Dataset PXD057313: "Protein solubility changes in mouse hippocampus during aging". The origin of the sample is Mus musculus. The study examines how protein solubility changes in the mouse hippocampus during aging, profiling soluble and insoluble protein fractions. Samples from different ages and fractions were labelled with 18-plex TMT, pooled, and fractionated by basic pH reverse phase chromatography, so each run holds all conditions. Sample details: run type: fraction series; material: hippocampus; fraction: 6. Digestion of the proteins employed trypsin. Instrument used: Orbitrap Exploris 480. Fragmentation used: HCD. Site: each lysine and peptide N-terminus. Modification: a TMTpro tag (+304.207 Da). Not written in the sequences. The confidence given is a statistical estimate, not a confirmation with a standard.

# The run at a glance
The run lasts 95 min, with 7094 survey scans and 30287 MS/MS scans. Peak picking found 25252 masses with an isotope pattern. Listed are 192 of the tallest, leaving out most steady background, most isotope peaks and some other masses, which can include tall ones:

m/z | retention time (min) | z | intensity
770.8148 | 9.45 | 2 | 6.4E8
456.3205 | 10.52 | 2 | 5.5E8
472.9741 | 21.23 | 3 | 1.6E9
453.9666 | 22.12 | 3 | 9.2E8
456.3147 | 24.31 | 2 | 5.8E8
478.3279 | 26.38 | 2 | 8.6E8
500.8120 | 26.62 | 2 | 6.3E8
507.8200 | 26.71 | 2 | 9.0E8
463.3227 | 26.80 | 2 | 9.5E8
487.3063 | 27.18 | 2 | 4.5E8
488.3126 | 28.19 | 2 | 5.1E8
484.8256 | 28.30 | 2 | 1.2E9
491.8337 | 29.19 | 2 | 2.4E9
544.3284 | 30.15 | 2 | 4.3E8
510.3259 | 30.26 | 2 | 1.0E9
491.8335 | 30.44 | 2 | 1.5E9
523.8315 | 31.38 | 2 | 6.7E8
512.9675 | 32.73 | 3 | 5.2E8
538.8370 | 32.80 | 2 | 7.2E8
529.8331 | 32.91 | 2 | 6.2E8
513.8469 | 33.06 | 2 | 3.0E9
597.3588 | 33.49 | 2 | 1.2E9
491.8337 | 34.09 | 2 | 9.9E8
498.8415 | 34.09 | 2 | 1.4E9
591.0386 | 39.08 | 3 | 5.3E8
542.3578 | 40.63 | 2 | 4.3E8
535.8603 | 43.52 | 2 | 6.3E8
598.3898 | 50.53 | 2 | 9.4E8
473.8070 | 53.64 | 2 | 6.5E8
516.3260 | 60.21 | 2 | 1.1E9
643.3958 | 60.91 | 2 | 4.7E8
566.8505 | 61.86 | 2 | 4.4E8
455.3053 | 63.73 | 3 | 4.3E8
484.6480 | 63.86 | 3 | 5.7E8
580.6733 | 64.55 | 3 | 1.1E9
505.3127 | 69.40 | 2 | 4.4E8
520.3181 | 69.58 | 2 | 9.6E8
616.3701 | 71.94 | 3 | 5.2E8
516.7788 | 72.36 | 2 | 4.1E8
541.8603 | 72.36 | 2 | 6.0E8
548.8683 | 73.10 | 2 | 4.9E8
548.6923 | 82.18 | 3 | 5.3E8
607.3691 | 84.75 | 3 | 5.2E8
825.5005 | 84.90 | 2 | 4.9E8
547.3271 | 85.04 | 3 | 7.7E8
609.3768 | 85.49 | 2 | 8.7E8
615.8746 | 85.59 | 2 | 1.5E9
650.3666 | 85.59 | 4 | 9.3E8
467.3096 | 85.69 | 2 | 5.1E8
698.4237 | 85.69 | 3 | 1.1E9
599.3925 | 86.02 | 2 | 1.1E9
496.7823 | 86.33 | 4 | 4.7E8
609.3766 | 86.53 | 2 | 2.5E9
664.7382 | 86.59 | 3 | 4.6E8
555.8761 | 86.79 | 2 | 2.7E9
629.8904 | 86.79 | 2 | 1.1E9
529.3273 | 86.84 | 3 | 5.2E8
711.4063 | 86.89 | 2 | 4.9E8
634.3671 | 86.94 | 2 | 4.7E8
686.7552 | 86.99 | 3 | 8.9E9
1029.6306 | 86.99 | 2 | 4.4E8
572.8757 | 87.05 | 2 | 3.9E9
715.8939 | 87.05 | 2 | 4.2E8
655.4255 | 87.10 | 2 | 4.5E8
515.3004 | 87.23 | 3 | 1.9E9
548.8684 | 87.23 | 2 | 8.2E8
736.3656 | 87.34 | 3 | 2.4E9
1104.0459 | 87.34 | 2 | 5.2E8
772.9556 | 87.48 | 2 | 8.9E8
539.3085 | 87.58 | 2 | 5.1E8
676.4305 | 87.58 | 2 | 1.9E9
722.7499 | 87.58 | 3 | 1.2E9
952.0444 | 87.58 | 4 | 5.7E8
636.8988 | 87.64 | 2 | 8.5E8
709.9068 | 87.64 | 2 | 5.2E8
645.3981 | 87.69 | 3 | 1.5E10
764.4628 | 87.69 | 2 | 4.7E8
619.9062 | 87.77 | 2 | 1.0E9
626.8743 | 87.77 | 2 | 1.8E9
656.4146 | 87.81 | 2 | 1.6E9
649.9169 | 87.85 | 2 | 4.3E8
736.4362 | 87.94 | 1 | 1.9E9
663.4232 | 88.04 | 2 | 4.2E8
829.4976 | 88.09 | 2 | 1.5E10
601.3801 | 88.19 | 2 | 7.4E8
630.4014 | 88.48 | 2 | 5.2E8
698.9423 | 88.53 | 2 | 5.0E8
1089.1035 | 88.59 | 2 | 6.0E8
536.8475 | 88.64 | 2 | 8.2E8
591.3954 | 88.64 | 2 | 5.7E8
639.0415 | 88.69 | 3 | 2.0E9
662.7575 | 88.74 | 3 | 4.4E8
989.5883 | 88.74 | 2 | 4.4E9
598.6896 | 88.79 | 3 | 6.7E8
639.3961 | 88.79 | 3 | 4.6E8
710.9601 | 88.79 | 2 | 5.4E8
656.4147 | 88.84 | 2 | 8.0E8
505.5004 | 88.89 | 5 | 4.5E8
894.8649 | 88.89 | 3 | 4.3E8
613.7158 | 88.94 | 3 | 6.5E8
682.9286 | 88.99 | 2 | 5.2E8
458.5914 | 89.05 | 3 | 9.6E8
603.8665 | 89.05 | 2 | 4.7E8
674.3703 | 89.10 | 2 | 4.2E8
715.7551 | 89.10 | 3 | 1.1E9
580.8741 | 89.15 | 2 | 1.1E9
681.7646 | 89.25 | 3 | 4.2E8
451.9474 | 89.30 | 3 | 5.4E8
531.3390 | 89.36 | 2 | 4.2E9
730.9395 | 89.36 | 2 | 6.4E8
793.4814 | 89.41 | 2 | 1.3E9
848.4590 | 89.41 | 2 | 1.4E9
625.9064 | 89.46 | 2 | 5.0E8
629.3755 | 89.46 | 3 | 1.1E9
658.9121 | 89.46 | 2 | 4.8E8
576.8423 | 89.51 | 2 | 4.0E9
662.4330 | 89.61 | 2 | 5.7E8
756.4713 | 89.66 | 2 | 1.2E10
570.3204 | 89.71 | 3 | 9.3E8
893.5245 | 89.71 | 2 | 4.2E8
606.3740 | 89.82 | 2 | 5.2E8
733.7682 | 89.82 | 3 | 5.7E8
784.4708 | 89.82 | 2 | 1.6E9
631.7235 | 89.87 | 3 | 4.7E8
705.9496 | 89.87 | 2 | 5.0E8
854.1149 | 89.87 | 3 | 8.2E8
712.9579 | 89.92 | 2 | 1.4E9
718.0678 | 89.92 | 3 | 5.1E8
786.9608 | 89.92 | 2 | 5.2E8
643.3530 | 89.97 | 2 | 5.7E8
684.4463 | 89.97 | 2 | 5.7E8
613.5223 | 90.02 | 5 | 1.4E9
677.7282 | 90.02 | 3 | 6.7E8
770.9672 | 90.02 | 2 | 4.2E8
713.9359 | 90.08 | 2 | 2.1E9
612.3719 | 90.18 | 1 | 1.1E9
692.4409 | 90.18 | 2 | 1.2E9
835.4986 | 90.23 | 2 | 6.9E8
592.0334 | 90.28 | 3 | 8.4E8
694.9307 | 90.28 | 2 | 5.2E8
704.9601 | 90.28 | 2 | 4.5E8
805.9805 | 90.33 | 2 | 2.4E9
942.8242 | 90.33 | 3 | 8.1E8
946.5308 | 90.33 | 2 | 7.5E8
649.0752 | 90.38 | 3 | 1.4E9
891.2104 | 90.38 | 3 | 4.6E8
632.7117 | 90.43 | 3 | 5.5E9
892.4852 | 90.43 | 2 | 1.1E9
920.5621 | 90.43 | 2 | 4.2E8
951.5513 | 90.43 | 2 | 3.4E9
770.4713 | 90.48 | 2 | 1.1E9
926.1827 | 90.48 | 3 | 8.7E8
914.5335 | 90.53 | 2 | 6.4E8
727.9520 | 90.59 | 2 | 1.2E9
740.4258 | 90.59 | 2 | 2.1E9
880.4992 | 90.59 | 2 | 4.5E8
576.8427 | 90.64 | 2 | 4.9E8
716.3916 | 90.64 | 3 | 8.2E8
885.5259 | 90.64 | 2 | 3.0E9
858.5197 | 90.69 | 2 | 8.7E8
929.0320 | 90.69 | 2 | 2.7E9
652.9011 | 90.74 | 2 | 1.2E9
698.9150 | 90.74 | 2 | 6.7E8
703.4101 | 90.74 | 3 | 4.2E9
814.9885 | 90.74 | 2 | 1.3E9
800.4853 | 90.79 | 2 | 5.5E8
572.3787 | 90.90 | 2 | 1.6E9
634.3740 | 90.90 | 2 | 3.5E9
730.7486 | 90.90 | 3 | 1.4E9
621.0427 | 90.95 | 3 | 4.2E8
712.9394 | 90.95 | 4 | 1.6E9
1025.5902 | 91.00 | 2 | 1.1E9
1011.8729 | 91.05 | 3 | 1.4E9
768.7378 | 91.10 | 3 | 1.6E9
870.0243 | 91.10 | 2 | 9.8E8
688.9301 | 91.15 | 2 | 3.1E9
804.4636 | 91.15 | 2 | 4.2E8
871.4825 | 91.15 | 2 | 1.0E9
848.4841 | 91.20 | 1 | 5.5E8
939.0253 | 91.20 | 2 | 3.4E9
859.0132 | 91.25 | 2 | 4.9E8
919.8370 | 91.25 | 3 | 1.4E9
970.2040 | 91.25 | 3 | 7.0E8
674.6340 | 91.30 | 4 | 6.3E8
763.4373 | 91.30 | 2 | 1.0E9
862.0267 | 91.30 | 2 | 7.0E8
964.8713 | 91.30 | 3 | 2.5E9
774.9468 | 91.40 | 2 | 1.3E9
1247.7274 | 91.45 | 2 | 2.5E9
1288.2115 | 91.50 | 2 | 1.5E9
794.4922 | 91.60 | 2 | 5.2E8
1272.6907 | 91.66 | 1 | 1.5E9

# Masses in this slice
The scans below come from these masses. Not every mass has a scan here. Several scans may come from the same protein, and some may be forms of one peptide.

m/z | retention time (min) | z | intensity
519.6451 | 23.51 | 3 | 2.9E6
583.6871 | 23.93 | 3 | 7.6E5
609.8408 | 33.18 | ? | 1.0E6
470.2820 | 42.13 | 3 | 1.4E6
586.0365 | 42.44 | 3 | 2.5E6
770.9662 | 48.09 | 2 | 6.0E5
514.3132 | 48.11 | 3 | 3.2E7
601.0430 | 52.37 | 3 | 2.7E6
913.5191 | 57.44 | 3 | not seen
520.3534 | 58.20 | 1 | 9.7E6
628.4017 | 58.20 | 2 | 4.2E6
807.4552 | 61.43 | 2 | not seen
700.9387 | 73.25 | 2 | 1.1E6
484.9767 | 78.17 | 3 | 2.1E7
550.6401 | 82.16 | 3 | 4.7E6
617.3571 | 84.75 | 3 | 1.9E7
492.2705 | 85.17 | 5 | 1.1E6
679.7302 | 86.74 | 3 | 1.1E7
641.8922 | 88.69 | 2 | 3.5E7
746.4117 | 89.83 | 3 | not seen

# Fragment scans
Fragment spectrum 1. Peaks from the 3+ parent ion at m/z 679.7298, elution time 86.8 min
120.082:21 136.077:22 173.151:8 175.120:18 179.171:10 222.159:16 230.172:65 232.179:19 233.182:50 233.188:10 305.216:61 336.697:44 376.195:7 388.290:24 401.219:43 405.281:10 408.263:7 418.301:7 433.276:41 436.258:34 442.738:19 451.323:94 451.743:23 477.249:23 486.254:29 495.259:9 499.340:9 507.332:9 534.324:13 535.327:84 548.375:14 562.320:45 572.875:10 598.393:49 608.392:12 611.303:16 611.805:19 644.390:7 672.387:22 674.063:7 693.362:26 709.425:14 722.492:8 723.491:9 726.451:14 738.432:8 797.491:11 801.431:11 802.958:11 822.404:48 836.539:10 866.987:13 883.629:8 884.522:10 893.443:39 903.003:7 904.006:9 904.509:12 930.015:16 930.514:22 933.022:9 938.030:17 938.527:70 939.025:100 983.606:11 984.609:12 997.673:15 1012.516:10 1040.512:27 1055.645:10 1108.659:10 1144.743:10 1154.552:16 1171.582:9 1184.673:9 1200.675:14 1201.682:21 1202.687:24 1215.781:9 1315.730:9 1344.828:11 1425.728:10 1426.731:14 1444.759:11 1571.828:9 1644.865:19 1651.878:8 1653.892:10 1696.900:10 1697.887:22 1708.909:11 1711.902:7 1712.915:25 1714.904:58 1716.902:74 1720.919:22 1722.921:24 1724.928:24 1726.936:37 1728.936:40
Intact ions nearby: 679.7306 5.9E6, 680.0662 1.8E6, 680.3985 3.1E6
Possible peptides: {"QEMEAFNKK": "99%"}
Peak labels: {"120.082": "immonium F", "305.216": "tag ion", "405.281": "a1", "433.276": "b1", "451.323": "y1", "499.340": "y3++", "534.324": "a2", "562.320": "b2", "572.875": "y4++", "608.392": "y5++", "693.362": "b3", "738.432": "y7++", "802.958": "y8++", "822.404": "b4", "883.629": "y2", "893.443": "b5", "997.673": "y3", "1012.516": "a6", "1040.512": "b6", "1144.743": "y4", "1154.552": "b7", "1215.781": "y5", "1344.828": "y6"}

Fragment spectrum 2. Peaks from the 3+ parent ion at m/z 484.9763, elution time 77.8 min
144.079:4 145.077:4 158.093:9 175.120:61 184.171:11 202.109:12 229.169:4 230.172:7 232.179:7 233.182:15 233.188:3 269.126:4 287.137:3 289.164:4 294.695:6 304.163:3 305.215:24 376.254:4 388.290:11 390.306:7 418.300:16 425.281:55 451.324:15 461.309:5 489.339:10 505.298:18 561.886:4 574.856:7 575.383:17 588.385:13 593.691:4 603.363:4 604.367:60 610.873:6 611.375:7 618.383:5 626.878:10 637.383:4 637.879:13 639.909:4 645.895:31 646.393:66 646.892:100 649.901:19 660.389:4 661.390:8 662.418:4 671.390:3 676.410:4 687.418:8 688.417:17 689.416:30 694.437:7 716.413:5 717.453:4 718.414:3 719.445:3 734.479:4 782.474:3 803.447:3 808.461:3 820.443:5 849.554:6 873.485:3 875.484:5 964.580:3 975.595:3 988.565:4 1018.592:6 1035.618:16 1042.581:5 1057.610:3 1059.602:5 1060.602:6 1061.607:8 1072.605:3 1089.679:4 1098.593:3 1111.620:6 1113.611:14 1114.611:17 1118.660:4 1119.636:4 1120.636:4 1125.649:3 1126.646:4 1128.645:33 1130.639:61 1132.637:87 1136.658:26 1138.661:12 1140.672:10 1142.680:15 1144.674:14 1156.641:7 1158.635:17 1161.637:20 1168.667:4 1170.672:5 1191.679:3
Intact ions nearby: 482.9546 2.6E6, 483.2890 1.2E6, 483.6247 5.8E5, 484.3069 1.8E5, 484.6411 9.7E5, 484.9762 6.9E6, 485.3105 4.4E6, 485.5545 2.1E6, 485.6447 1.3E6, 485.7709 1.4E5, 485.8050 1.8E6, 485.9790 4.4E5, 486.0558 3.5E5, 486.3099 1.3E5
Possible peptides: {"IADLKER": "95%"}
Peak labels: {"158.093": "y1-NH3", "175.120": "y1", "287.137": "y2-NH3", "304.163": "y2", "305.215": "tag ion", "390.306": "a1", "418.300": "b1", "425.281": "y4++", "489.339": "b2", "575.383": "b5++", "604.367": "b3", "639.909": "b6++", "717.453": "b4", "719.445": "y3-NH3", "849.554": "y4", "964.580": "y5", "1018.592": "y6-NH3", "1035.618": "y6"}

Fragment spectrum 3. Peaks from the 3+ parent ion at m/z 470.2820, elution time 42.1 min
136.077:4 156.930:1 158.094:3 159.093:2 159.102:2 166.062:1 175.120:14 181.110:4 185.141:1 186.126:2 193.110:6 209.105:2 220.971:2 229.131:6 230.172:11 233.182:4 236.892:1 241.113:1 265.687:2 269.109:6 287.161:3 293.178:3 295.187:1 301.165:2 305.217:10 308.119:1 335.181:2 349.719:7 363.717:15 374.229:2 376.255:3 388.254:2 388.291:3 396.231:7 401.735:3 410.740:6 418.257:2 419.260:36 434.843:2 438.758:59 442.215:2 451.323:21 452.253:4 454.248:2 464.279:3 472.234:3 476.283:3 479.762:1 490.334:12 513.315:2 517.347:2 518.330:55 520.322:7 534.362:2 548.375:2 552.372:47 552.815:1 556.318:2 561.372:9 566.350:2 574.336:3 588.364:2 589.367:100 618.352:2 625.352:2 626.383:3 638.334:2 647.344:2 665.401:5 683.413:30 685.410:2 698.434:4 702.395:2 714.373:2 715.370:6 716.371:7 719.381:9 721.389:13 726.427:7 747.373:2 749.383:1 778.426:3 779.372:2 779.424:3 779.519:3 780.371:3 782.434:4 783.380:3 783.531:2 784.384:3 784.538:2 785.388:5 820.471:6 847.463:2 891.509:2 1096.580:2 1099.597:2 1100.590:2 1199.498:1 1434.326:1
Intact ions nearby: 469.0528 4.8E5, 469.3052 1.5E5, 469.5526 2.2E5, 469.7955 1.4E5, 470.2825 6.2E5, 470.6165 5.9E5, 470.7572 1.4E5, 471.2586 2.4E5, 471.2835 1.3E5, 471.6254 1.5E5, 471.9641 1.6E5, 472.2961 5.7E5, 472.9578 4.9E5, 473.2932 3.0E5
Possible peptides: {"NVAHMTK": "99%"}
Peak labels: {"181.110": "AH-CO internal", "209.105": "AH internal", "241.113": "HM-CO internal", "269.109": "HM internal", "305.217": "tag ion", "363.717": "b4++", "401.735": "y4-H2O++", "410.740": "y4++", "419.260": "b1", "451.323": "y1", "464.279": "p-H2O+++", "479.762": "b6++", "490.334": "a2", "518.330": "b2", "534.362": "y2-H2O", "552.372": "y2", "561.372": "a3", "589.367": "b3", "665.401": "y3-H2O", "683.413": "y3", "698.434": "a4", "726.427": "b4", "820.471": "y4", "891.509": "y5"}

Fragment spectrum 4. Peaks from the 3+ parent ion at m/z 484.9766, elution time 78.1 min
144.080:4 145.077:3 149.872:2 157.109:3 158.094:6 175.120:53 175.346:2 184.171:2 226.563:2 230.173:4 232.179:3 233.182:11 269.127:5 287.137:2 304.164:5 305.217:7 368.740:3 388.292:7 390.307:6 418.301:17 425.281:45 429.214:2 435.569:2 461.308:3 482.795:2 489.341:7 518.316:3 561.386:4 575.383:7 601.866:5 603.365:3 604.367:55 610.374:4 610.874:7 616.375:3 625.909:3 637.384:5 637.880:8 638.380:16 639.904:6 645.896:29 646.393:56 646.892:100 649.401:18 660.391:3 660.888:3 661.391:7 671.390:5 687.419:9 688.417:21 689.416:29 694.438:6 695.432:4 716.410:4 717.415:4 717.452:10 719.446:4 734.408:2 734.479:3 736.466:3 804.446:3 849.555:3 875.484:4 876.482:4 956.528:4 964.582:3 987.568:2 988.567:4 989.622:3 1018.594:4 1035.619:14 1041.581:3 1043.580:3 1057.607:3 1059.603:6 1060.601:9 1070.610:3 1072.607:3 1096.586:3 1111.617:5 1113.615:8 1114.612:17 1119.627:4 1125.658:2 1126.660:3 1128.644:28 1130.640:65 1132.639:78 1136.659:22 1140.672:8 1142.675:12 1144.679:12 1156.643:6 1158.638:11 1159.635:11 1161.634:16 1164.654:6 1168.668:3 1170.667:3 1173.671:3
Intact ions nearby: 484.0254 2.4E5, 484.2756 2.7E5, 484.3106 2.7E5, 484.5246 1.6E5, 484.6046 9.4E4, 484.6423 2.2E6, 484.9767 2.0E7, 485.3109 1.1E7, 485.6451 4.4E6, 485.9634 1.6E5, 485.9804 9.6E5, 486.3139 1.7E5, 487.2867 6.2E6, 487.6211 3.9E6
Same precursor as scan 2 and at about the same time. Recurring here: scan 2's b5++, b6++, y1, y2, y4, y4++, y5 and y6.
Possible peptides: {"IADLKER": "99%"}
Peak labels: {"157.109": "y1-H2O", "158.094": "y1-NH3", "175.120": "y1", "287.137": "y2-NH3", "304.164": "y2", "305.217": "tag ion", "368.740": "y3++", "390.307": "a1", "418.301": "b1", "425.281": "y4++", "482.795": "y5++", "489.341": "b2", "518.316": "y6++", "575.383": "b5++", "604.367": "b3", "639.904": "b6++", "717.452": "b4", "719.446": "y3-NH3", "736.466": "y3", "849.555": "y4", "964.582": "y5", "1018.594": "y6-NH3", "1035.619": "y6"}

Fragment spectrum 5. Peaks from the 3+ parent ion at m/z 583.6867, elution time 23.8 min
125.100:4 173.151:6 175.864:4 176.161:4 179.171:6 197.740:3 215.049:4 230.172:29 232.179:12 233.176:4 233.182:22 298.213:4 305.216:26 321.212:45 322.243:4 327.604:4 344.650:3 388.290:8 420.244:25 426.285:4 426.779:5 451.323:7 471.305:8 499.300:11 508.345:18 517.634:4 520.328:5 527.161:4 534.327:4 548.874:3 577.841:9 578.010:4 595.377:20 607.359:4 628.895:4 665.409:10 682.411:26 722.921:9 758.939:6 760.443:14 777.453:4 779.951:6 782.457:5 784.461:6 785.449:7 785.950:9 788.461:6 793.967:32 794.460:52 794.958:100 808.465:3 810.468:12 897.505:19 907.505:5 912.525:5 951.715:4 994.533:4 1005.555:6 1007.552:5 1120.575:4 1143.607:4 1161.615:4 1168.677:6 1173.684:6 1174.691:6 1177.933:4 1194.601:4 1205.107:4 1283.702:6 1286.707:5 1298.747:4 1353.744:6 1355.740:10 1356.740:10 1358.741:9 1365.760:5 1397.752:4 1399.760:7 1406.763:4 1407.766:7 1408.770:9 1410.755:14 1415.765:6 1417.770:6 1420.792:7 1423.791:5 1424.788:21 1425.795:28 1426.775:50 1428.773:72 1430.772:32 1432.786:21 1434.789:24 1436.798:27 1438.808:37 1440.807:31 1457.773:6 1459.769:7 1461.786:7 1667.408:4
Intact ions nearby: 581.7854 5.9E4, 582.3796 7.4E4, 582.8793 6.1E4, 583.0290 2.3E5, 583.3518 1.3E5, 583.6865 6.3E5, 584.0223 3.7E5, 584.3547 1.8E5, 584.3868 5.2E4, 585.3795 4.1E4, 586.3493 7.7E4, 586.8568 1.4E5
Possible peptides: {"DKSQSSGK": "90%"}
Peak labels: {"305.216": "tag ion", "420.244": "b1", "426.779": "b2++", "451.323": "y1", "508.345": "y2", "534.327": "b4++", "577.841": "b5++", "578.010": "p-NH3+++", "595.377": "y3", "665.409": "y7++", "682.411": "y4", "810.468": "y5", "897.505": "y6"}

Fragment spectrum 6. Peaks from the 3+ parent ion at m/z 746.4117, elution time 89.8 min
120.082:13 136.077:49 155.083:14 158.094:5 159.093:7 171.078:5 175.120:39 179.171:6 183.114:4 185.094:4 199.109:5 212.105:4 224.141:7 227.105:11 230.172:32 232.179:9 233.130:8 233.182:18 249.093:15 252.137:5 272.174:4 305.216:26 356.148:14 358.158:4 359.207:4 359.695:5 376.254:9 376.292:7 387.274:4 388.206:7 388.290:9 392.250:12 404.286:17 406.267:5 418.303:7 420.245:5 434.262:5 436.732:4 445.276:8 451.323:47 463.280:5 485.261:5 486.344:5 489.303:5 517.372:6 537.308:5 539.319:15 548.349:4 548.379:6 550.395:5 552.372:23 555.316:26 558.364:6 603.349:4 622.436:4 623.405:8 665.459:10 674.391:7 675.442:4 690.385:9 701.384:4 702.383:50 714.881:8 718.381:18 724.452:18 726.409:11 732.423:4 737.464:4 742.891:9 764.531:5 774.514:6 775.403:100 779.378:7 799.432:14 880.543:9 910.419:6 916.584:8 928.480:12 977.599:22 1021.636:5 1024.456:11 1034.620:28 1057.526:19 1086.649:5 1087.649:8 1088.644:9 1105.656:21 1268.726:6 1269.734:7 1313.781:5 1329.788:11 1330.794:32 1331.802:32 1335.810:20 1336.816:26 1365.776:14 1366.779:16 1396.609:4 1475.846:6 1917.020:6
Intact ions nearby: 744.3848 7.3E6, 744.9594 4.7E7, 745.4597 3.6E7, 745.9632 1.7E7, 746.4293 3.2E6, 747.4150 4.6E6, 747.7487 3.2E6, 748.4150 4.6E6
Possible peptides: {"SYYGPPYAGPGVTHVIVR": "99%"}
Peak labels: {"136.077": "immonium Y", "158.094": "y1-NH3", "175.120": "y1", "212.105": "GPG internal", "252.137": "GPP internal", "305.216": "tag ion", "387.274": "y3", "392.250": "b1", "486.344": "y4", "489.303": "y9++", "537.308": "b2-H2O", "555.316": "b2", "623.405": "y5", "674.391": "y13-H2O++", "690.385": "a3", "718.381": "b3", "724.452": "y6", "775.403": "b4", "880.543": "y8", "977.599": "y9", "1034.620": "y10", "1087.649": "y11-H2O", "1088.644": "y11-H2O isotope", "1105.656": "y11", "1268.726": "y12", "1269.734": "y12 isotope", "1365.776": "y13", "1366.779": "y13 isotope"}

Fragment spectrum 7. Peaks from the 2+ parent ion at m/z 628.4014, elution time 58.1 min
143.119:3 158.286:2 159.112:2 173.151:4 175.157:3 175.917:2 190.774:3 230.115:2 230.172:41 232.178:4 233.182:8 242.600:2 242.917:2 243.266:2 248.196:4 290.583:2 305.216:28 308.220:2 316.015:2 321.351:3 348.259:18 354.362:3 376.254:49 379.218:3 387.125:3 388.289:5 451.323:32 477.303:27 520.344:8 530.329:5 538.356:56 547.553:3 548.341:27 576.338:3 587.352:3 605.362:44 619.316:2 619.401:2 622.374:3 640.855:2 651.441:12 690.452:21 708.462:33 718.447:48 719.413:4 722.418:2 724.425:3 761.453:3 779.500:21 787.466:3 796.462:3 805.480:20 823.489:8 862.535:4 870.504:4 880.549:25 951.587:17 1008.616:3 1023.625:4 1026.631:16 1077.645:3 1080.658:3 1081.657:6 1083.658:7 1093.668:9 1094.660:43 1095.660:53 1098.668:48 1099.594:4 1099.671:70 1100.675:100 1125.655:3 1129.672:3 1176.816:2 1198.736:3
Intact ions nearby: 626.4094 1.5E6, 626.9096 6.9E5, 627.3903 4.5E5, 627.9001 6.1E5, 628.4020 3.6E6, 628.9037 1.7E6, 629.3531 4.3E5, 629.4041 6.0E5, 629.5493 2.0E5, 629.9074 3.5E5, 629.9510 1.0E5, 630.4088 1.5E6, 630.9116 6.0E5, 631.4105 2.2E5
Possible peptides: {"ATAGISK": "99%"}
Peak labels: {"230.115": "TAG internal", "305.216": "tag ion", "348.259": "a1", "376.254": "b1", "451.323": "y1", "477.303": "b2", "520.344": "a3", "530.329": "b3-H2O", "538.356": "y2", "548.341": "b3", "587.352": "b4-H2O", "605.362": "b4", "619.401": "p-H2O++", "651.441": "y3", "690.452": "y4-H2O", "708.462": "y4", "718.447": "b5", "779.500": "y5", "787.466": "b6-H2O", "805.480": "b6", "862.535": "y6-H2O", "880.549": "y6"}

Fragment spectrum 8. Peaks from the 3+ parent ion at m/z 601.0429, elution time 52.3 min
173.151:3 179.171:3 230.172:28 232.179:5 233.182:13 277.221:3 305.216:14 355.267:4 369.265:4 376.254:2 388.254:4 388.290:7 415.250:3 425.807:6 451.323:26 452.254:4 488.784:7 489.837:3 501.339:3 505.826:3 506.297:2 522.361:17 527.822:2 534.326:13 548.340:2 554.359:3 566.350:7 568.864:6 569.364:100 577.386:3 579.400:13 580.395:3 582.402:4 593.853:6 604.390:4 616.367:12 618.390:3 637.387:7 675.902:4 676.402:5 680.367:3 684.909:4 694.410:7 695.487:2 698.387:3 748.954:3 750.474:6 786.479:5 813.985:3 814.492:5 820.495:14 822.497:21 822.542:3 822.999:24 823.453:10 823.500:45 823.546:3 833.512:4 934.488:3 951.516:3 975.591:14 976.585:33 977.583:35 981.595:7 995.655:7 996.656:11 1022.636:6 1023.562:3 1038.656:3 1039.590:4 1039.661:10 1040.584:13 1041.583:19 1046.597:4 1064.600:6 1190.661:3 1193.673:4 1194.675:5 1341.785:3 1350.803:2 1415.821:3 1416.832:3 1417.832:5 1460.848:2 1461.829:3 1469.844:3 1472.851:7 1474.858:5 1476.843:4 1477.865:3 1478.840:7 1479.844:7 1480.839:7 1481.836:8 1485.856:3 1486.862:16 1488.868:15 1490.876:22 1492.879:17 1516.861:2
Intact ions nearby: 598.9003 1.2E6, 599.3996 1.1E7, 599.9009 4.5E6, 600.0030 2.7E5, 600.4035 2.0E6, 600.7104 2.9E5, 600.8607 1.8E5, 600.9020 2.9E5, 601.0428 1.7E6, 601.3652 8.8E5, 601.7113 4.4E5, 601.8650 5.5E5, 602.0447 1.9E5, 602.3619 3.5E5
Possible peptides: {"KLQEQDK": "90%"}
Peak labels: {"305.216": "tag ion", "369.265": "b1++", "425.807": "b2++", "451.323": "y1", "489.837": "b3++", "548.340": "y2-H2O", "554.359": "b4++", "566.350": "y2", "618.390": "b5++", "675.902": "b6++", "676.402": "y3-H2O", "694.410": "y3", "823.453": "y4", "934.488": "y5-NH3", "951.516": "y5", "1046.597": "y6-H2O", "1064.600": "y6", "1350.803": "b6"}

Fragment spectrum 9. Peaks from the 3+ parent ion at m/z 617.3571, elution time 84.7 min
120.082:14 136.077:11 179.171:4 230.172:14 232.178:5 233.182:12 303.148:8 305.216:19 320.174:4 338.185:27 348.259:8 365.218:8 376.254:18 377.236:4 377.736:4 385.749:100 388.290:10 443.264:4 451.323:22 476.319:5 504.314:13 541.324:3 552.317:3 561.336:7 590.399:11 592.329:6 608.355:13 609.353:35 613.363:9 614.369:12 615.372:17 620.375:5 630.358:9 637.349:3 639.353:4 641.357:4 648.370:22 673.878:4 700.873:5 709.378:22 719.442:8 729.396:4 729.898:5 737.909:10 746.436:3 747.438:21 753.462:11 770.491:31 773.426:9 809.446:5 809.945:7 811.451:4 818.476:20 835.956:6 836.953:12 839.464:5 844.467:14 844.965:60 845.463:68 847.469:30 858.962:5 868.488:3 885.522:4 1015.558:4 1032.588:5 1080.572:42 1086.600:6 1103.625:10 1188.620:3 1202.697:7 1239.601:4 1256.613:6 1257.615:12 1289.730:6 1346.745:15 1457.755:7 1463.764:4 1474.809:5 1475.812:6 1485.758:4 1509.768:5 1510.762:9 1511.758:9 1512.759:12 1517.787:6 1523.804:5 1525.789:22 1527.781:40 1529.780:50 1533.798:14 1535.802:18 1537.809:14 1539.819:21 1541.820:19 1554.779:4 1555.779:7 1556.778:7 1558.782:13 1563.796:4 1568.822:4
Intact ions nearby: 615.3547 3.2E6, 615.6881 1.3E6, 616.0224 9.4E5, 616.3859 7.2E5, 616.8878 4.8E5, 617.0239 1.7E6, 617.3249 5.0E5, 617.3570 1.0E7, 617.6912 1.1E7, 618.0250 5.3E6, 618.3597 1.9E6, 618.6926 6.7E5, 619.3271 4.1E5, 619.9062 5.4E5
Possible peptides: {"AQGSVAFDYRK": "99%"}
Peak labels: {"120.082": "immonium F", "136.077": "immonium Y", "305.216": "tag ion", "348.259": "a1", "376.254": "b1", "377.236": "y3-NH3++", "385.749": "y3++", "443.264": "y4++", "451.323": "y1", "476.319": "a2", "504.314": "b2", "552.317": "y6++", "561.336": "b3", "590.399": "y2-NH3", "620.375": "a4", "630.358": "b4-H2O", "648.370": "b4", "673.878": "y9++", "719.442": "a5", "729.396": "y10-NH3++", "729.898": "y10-NH3++ isotope", "737.909": "y10++", "747.438": "b5", "753.462": "y3-NH3", "770.491": "y3", "818.476": "b6", "868.488": "y4-NH3", "885.522": "y4", "1015.558": "y5-NH3", "1032.588": "y5", "1080.572": "b8", "1086.600": "y6-NH3", "1103.625": "y6", "1202.697": "y7", "1289.730": "y8", "1346.745": "y9", "1474.809": "y10", "1475.812": "y10 isotope"}

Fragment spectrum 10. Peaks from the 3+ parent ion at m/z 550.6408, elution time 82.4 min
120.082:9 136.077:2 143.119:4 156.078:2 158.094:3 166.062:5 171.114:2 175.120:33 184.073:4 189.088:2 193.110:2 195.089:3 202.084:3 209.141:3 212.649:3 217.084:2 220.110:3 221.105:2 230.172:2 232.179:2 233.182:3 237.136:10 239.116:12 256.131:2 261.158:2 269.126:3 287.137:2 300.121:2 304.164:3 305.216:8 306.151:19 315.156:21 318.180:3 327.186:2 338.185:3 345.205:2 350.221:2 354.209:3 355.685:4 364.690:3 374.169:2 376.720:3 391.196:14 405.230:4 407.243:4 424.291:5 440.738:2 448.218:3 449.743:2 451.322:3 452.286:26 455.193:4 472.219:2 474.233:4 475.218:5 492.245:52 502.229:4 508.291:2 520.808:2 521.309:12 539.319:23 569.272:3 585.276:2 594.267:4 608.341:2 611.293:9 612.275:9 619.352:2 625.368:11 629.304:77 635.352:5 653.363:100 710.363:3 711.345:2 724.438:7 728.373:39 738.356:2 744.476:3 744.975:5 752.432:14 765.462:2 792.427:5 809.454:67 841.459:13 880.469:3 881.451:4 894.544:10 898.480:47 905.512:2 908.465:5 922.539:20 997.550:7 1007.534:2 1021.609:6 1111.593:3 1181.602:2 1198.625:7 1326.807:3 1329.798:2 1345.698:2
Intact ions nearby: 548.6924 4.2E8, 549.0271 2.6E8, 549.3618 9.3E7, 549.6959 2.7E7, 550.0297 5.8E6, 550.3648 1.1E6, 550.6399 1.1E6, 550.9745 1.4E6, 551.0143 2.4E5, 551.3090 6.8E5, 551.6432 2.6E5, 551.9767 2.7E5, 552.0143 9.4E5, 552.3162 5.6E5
Possible peptides: {"FSNVGLVHTSER": "99%"}
Peak labels: {"120.082": "immonium F", "143.119": "GL-CO internal", "158.094": "y1-NH3", "171.114": "GL internal", "175.120": "y1", "184.073": "SN-H2O internal", "189.088": "TS internal", "202.084": "SN internal", "209.141": "VH-CO internal", "217.084": "SE internal", "221.105": "HT-H2O internal", "237.136": "VH internal", "239.116": "HT internal", "287.137": "y2-NH3", "304.164": "y2", "305.216": "tag ion", "306.151": "y5-H2O++", "315.156": "y5++", "338.185": "VHT internal", "350.221": "LVH internal", "355.685": "y6-H2O++", "364.690": "y6++", "374.169": "y3-NH3", "391.196": "y3", "407.243": "GLVH internal", "424.291": "a1", "440.738": "y8-H2O++", "449.743": "y8++", "452.286": "b1", "455.193": "HTSE internal", "474.233": "y4-H2O", "475.218": "y4-NH3", "492.245": "y4", "521.309": "b2-H2O", "539.319": "b2", "611.293": "y5-H2O", "612.275": "y5-NH3", "625.368": "a3", "629.304": "y5", "635.352": "b3-H2O", "653.363": "b3", "710.363": "y6-H2O", "711.345": "y6-NH3", "724.438": "a4", "728.373": "y6", "752.432": "b4", "792.427": "b5-NH3", "809.454": "b5", "841.459": "y7", "880.469": "y8-H2O", "881.451": "y8-NH3", "894.544": "a6", "898.480": "y8", "905.512": "b6-NH3", "922.539": "b6", "997.550": "y9", "1021.609": "b7", "1111.593": "y10", "1181.602": "y11-NH3", "1198.625": "y11"}

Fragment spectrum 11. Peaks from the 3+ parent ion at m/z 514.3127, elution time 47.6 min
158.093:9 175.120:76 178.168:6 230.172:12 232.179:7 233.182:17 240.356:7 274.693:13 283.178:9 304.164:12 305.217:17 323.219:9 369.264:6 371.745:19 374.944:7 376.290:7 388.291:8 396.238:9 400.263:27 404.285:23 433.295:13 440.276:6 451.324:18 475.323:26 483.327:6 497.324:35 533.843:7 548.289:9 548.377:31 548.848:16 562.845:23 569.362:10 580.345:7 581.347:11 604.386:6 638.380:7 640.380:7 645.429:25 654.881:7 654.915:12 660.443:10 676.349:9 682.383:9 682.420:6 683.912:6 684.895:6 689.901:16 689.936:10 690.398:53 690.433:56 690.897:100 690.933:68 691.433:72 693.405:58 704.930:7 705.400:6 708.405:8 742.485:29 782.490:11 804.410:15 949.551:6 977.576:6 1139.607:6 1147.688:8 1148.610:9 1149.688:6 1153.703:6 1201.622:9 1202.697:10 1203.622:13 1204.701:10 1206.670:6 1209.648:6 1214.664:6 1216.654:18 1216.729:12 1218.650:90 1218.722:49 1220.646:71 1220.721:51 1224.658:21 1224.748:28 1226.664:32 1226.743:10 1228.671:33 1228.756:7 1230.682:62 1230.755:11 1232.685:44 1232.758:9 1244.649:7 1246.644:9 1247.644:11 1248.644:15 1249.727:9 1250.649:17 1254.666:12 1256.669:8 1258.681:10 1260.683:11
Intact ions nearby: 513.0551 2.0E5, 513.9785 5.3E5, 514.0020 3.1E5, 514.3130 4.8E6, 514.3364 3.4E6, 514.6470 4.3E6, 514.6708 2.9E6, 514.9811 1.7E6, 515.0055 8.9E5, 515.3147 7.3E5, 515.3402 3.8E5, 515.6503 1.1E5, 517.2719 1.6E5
Possible peptides: {"KQQMLER": "90%"}
Peak labels: {"158.093": "y1-NH3", "175.120": "y1", "304.164": "y2", "305.217": "tag ion", "369.264": "b1++", "433.295": "b2++", "497.324": "b3++", "548.289": "y4", "562.845": "b4++", "676.349": "y5", "683.912": "b6++", "804.410": "y6"}

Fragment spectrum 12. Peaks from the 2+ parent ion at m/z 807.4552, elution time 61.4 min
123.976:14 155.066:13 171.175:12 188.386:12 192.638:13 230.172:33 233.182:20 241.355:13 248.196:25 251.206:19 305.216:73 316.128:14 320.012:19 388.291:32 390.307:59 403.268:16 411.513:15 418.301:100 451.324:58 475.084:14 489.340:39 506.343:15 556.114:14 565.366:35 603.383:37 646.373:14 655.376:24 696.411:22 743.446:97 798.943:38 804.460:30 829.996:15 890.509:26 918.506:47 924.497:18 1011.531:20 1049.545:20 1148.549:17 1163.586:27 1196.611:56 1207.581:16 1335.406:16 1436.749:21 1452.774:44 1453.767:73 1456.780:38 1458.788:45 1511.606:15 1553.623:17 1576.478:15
Possible peptides: {"IANSNNMNK": "99%"}
Peak labels: {"305.216": "tag ion", "316.128": "NSN internal", "390.307": "a1", "418.301": "b1", "451.324": "y1", "489.340": "b2", "565.366": "y2", "603.383": "b3", "696.411": "y3", "798.943": "p-NH3++", "804.460": "b5", "890.509": "a6", "918.506": "b6", "924.497": "y5", "1011.531": "y6", "1049.545": "b7", "1163.586": "b8", "1196.611": "y8"}

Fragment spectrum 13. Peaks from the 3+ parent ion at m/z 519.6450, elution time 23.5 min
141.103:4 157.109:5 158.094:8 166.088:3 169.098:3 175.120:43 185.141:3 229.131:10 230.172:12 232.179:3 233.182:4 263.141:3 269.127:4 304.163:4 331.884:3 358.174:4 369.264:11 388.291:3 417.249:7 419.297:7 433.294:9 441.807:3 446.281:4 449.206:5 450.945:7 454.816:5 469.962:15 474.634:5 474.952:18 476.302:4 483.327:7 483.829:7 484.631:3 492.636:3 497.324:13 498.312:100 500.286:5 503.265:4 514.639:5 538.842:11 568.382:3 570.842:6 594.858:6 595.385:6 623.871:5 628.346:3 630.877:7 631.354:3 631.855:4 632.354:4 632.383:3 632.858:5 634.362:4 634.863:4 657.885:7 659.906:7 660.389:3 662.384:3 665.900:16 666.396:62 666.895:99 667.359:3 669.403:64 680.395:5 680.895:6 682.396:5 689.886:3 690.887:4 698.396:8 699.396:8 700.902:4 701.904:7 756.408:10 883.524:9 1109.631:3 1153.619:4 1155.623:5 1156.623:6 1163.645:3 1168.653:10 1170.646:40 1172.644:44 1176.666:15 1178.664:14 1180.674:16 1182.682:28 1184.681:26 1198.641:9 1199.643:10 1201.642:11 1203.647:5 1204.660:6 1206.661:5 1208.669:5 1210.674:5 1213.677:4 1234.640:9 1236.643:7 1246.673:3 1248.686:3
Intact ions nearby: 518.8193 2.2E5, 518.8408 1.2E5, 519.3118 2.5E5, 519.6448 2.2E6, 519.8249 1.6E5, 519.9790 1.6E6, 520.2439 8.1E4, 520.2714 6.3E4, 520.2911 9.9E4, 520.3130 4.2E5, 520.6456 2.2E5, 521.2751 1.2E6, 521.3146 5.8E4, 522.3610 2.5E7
Against scan 11, this peptide measures about 16.00 Da heavier. Shared peaks include scan 11's b1++, b2++, b3++, y1 and y2. Shifted by that mass, divided by the ion's charge: scan 11's b4++ to 570.842.
Possible peptides: {"KQQM[+15.9949]LER": "90%"}
Peak labels: {"157.109": "y1-H2O", "158.094": "y1-NH3", "175.120": "y1", "304.163": "y2", "369.264": "b1++", "417.249": "y3", "433.294": "b2++", "497.324": "b3++", "498.312": "p-CH4SO+++", "500.286": "y4-CH4SO", "570.842": "b4++", "628.346": "y5-CH4SO", "756.408": "y6-CH4SO"}

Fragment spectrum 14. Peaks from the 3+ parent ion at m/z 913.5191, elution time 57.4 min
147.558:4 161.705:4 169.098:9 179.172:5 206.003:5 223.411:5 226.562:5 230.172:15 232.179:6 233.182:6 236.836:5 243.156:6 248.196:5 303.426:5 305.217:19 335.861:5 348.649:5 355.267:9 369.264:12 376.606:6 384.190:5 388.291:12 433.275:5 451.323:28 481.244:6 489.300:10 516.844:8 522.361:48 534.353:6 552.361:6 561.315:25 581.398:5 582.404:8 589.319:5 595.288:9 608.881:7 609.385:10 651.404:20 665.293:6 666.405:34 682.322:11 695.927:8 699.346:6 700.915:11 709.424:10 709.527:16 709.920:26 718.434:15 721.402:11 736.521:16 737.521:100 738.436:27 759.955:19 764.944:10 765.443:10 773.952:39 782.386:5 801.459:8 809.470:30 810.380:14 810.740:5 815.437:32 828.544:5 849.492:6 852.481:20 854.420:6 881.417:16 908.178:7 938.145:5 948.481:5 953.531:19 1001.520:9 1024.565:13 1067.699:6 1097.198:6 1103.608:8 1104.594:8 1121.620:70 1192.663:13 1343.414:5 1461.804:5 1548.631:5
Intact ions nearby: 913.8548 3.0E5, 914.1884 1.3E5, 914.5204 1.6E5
Possible peptides: {"KPPTANNSQAPATNSEAK": "99%"}
Peak labels: {"169.098": "AP internal", "305.217": "tag ion", "369.264": "b1++", "384.190": "PTAN internal", "451.323": "y1", "481.244": "PPTAN internal", "516.844": "b4++", "522.361": "y2", "552.361": "b5++", "561.315": "y8++", "595.288": "PPTANN internal", "609.385": "b6++", "651.404": "y3", "666.405": "b7++", "700.915": "b8-H2O++", "709.527": "a1", "709.920": "b8++", "737.521": "b1", "738.436": "y4", "764.944": "b9-H2O++", "765.443": "b9-NH3++", "773.952": "b9++", "809.470": "b10++", "852.481": "y5", "953.531": "y6", "1001.520": "y17++", "1024.565": "y7", "1103.608": "y8-H2O", "1104.594": "y8-NH3", "1121.620": "y8", "1192.663": "y9"}

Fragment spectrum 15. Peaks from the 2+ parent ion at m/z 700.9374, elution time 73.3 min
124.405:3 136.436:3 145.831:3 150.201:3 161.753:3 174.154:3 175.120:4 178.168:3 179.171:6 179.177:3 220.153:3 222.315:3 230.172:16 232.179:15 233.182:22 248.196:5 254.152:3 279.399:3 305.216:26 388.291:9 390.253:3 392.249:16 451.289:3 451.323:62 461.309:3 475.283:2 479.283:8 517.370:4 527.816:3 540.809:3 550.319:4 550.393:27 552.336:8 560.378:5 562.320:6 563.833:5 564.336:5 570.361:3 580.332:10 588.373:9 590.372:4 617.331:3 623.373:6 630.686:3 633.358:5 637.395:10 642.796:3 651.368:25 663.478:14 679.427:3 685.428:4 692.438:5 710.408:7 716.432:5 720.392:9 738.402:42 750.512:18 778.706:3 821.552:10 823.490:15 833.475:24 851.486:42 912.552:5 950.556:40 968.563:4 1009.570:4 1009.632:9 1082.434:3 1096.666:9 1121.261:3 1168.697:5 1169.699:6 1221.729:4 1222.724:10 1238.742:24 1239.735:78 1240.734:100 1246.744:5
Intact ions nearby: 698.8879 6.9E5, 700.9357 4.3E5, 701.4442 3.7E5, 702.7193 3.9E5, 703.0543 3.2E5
Possible peptides: {"SSTASLVK": "99%"}
Peak labels: {"305.216": "tag ion", "392.249": "b1", "451.289": "a2", "451.323": "y1", "479.283": "b2", "550.393": "y2", "552.336": "a3", "562.320": "b3-H2O", "580.332": "b3", "623.373": "a4", "633.358": "b4-H2O", "651.368": "b4", "663.478": "y3", "710.408": "a5", "720.392": "b5-H2O", "738.402": "b5", "750.512": "y4", "821.552": "y5", "823.490": "a6", "833.475": "b6-H2O", "851.486": "b6", "950.556": "b7", "1009.632": "y7"}

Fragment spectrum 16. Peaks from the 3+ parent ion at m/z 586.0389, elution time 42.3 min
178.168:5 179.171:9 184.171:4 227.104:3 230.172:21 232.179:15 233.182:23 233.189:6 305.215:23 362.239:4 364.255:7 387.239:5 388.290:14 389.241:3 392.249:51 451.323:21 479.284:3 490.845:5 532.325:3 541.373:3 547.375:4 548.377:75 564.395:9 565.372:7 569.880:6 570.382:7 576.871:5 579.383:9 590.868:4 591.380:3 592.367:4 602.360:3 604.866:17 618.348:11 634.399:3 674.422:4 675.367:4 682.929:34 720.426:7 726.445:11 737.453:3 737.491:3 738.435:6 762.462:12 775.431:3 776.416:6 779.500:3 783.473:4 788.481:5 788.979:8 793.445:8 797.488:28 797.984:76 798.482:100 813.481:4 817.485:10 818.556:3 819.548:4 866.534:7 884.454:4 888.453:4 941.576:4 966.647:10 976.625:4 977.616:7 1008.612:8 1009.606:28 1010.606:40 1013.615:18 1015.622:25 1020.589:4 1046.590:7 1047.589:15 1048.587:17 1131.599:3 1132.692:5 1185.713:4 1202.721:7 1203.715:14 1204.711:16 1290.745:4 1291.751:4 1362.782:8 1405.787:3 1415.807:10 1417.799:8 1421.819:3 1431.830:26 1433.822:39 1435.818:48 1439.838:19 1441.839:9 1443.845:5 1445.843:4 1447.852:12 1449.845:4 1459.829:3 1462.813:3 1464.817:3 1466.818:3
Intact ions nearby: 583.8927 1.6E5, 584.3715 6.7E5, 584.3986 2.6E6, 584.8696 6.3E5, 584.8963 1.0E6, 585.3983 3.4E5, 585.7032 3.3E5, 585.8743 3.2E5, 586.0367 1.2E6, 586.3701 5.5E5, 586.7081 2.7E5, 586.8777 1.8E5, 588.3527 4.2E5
Possible peptides: {"SPEGTKPK": "90%"}
Peak labels: {"305.215": "tag ion", "364.255": "a1", "392.249": "b1", "451.323": "y1", "490.845": "y3++", "541.373": "y4++", "548.377": "y2", "569.880": "y5++", "570.382": "y5++ isotope", "591.380": "GTK internal", "604.866": "b6++", "618.348": "b3", "634.399": "y6++", "674.422": "y7-NH3++", "675.367": "b4", "682.929": "y7++", "720.426": "EGTK internal", "776.416": "b5", "817.485": "PEGTK internal"}

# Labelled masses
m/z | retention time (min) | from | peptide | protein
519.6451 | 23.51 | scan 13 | KQQM[+15.9949]LER | Sptbn2
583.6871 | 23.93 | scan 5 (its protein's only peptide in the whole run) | DKSQSSGK | Eif4e2 (rests on one peptide)
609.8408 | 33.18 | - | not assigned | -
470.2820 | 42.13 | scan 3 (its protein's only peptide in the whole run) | NVAHMTK | Znf622 (rests on one peptide)
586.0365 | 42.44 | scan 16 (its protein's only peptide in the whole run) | SPEGTKPK | Col12a1 (rests on one peptide)
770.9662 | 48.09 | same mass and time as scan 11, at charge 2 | KQQMLER | Sptbn2
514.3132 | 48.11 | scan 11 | KQQMLER | Sptbn2
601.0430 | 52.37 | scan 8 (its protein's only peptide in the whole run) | KLQEQDK | Spag7 (rests on one peptide)
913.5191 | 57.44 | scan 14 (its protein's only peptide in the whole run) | KPPTANNSQAPATNSEAK | Tlk1 (rests on one peptide)
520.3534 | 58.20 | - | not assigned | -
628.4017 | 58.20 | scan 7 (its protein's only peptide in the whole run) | ATAGISK | Madd (or a close relative) (rests on one peptide)
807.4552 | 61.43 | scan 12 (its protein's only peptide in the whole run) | IANSNNMNK | Atxn7l3 (rests on one peptide)
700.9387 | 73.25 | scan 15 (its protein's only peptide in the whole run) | SSTASLVK | Wdr46 (rests on one peptide)
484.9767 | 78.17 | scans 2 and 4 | IADLKER | Sptbn2
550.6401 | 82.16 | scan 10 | FSNVGLVHTSER | Srcin1
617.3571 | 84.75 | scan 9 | AQGSVAFDYRK | Sptbn2
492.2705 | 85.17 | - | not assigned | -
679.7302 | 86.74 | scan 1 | QEMEAFNKK | Sptbn2
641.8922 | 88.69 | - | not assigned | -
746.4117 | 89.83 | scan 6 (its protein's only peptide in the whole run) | SYYGPPYAGPGVTHVIVR | Plekhb1 (rests on one peptide)

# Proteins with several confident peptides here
- Scans 1, 2, 4, 9, 11 and 13: 4 peptides of Spectrin beta chain (Sptbn2, Q68FG2). These scans cover residues 1424-1430, 1544-1550, 2229-2237 and 2281-2291 of its 2388 residues.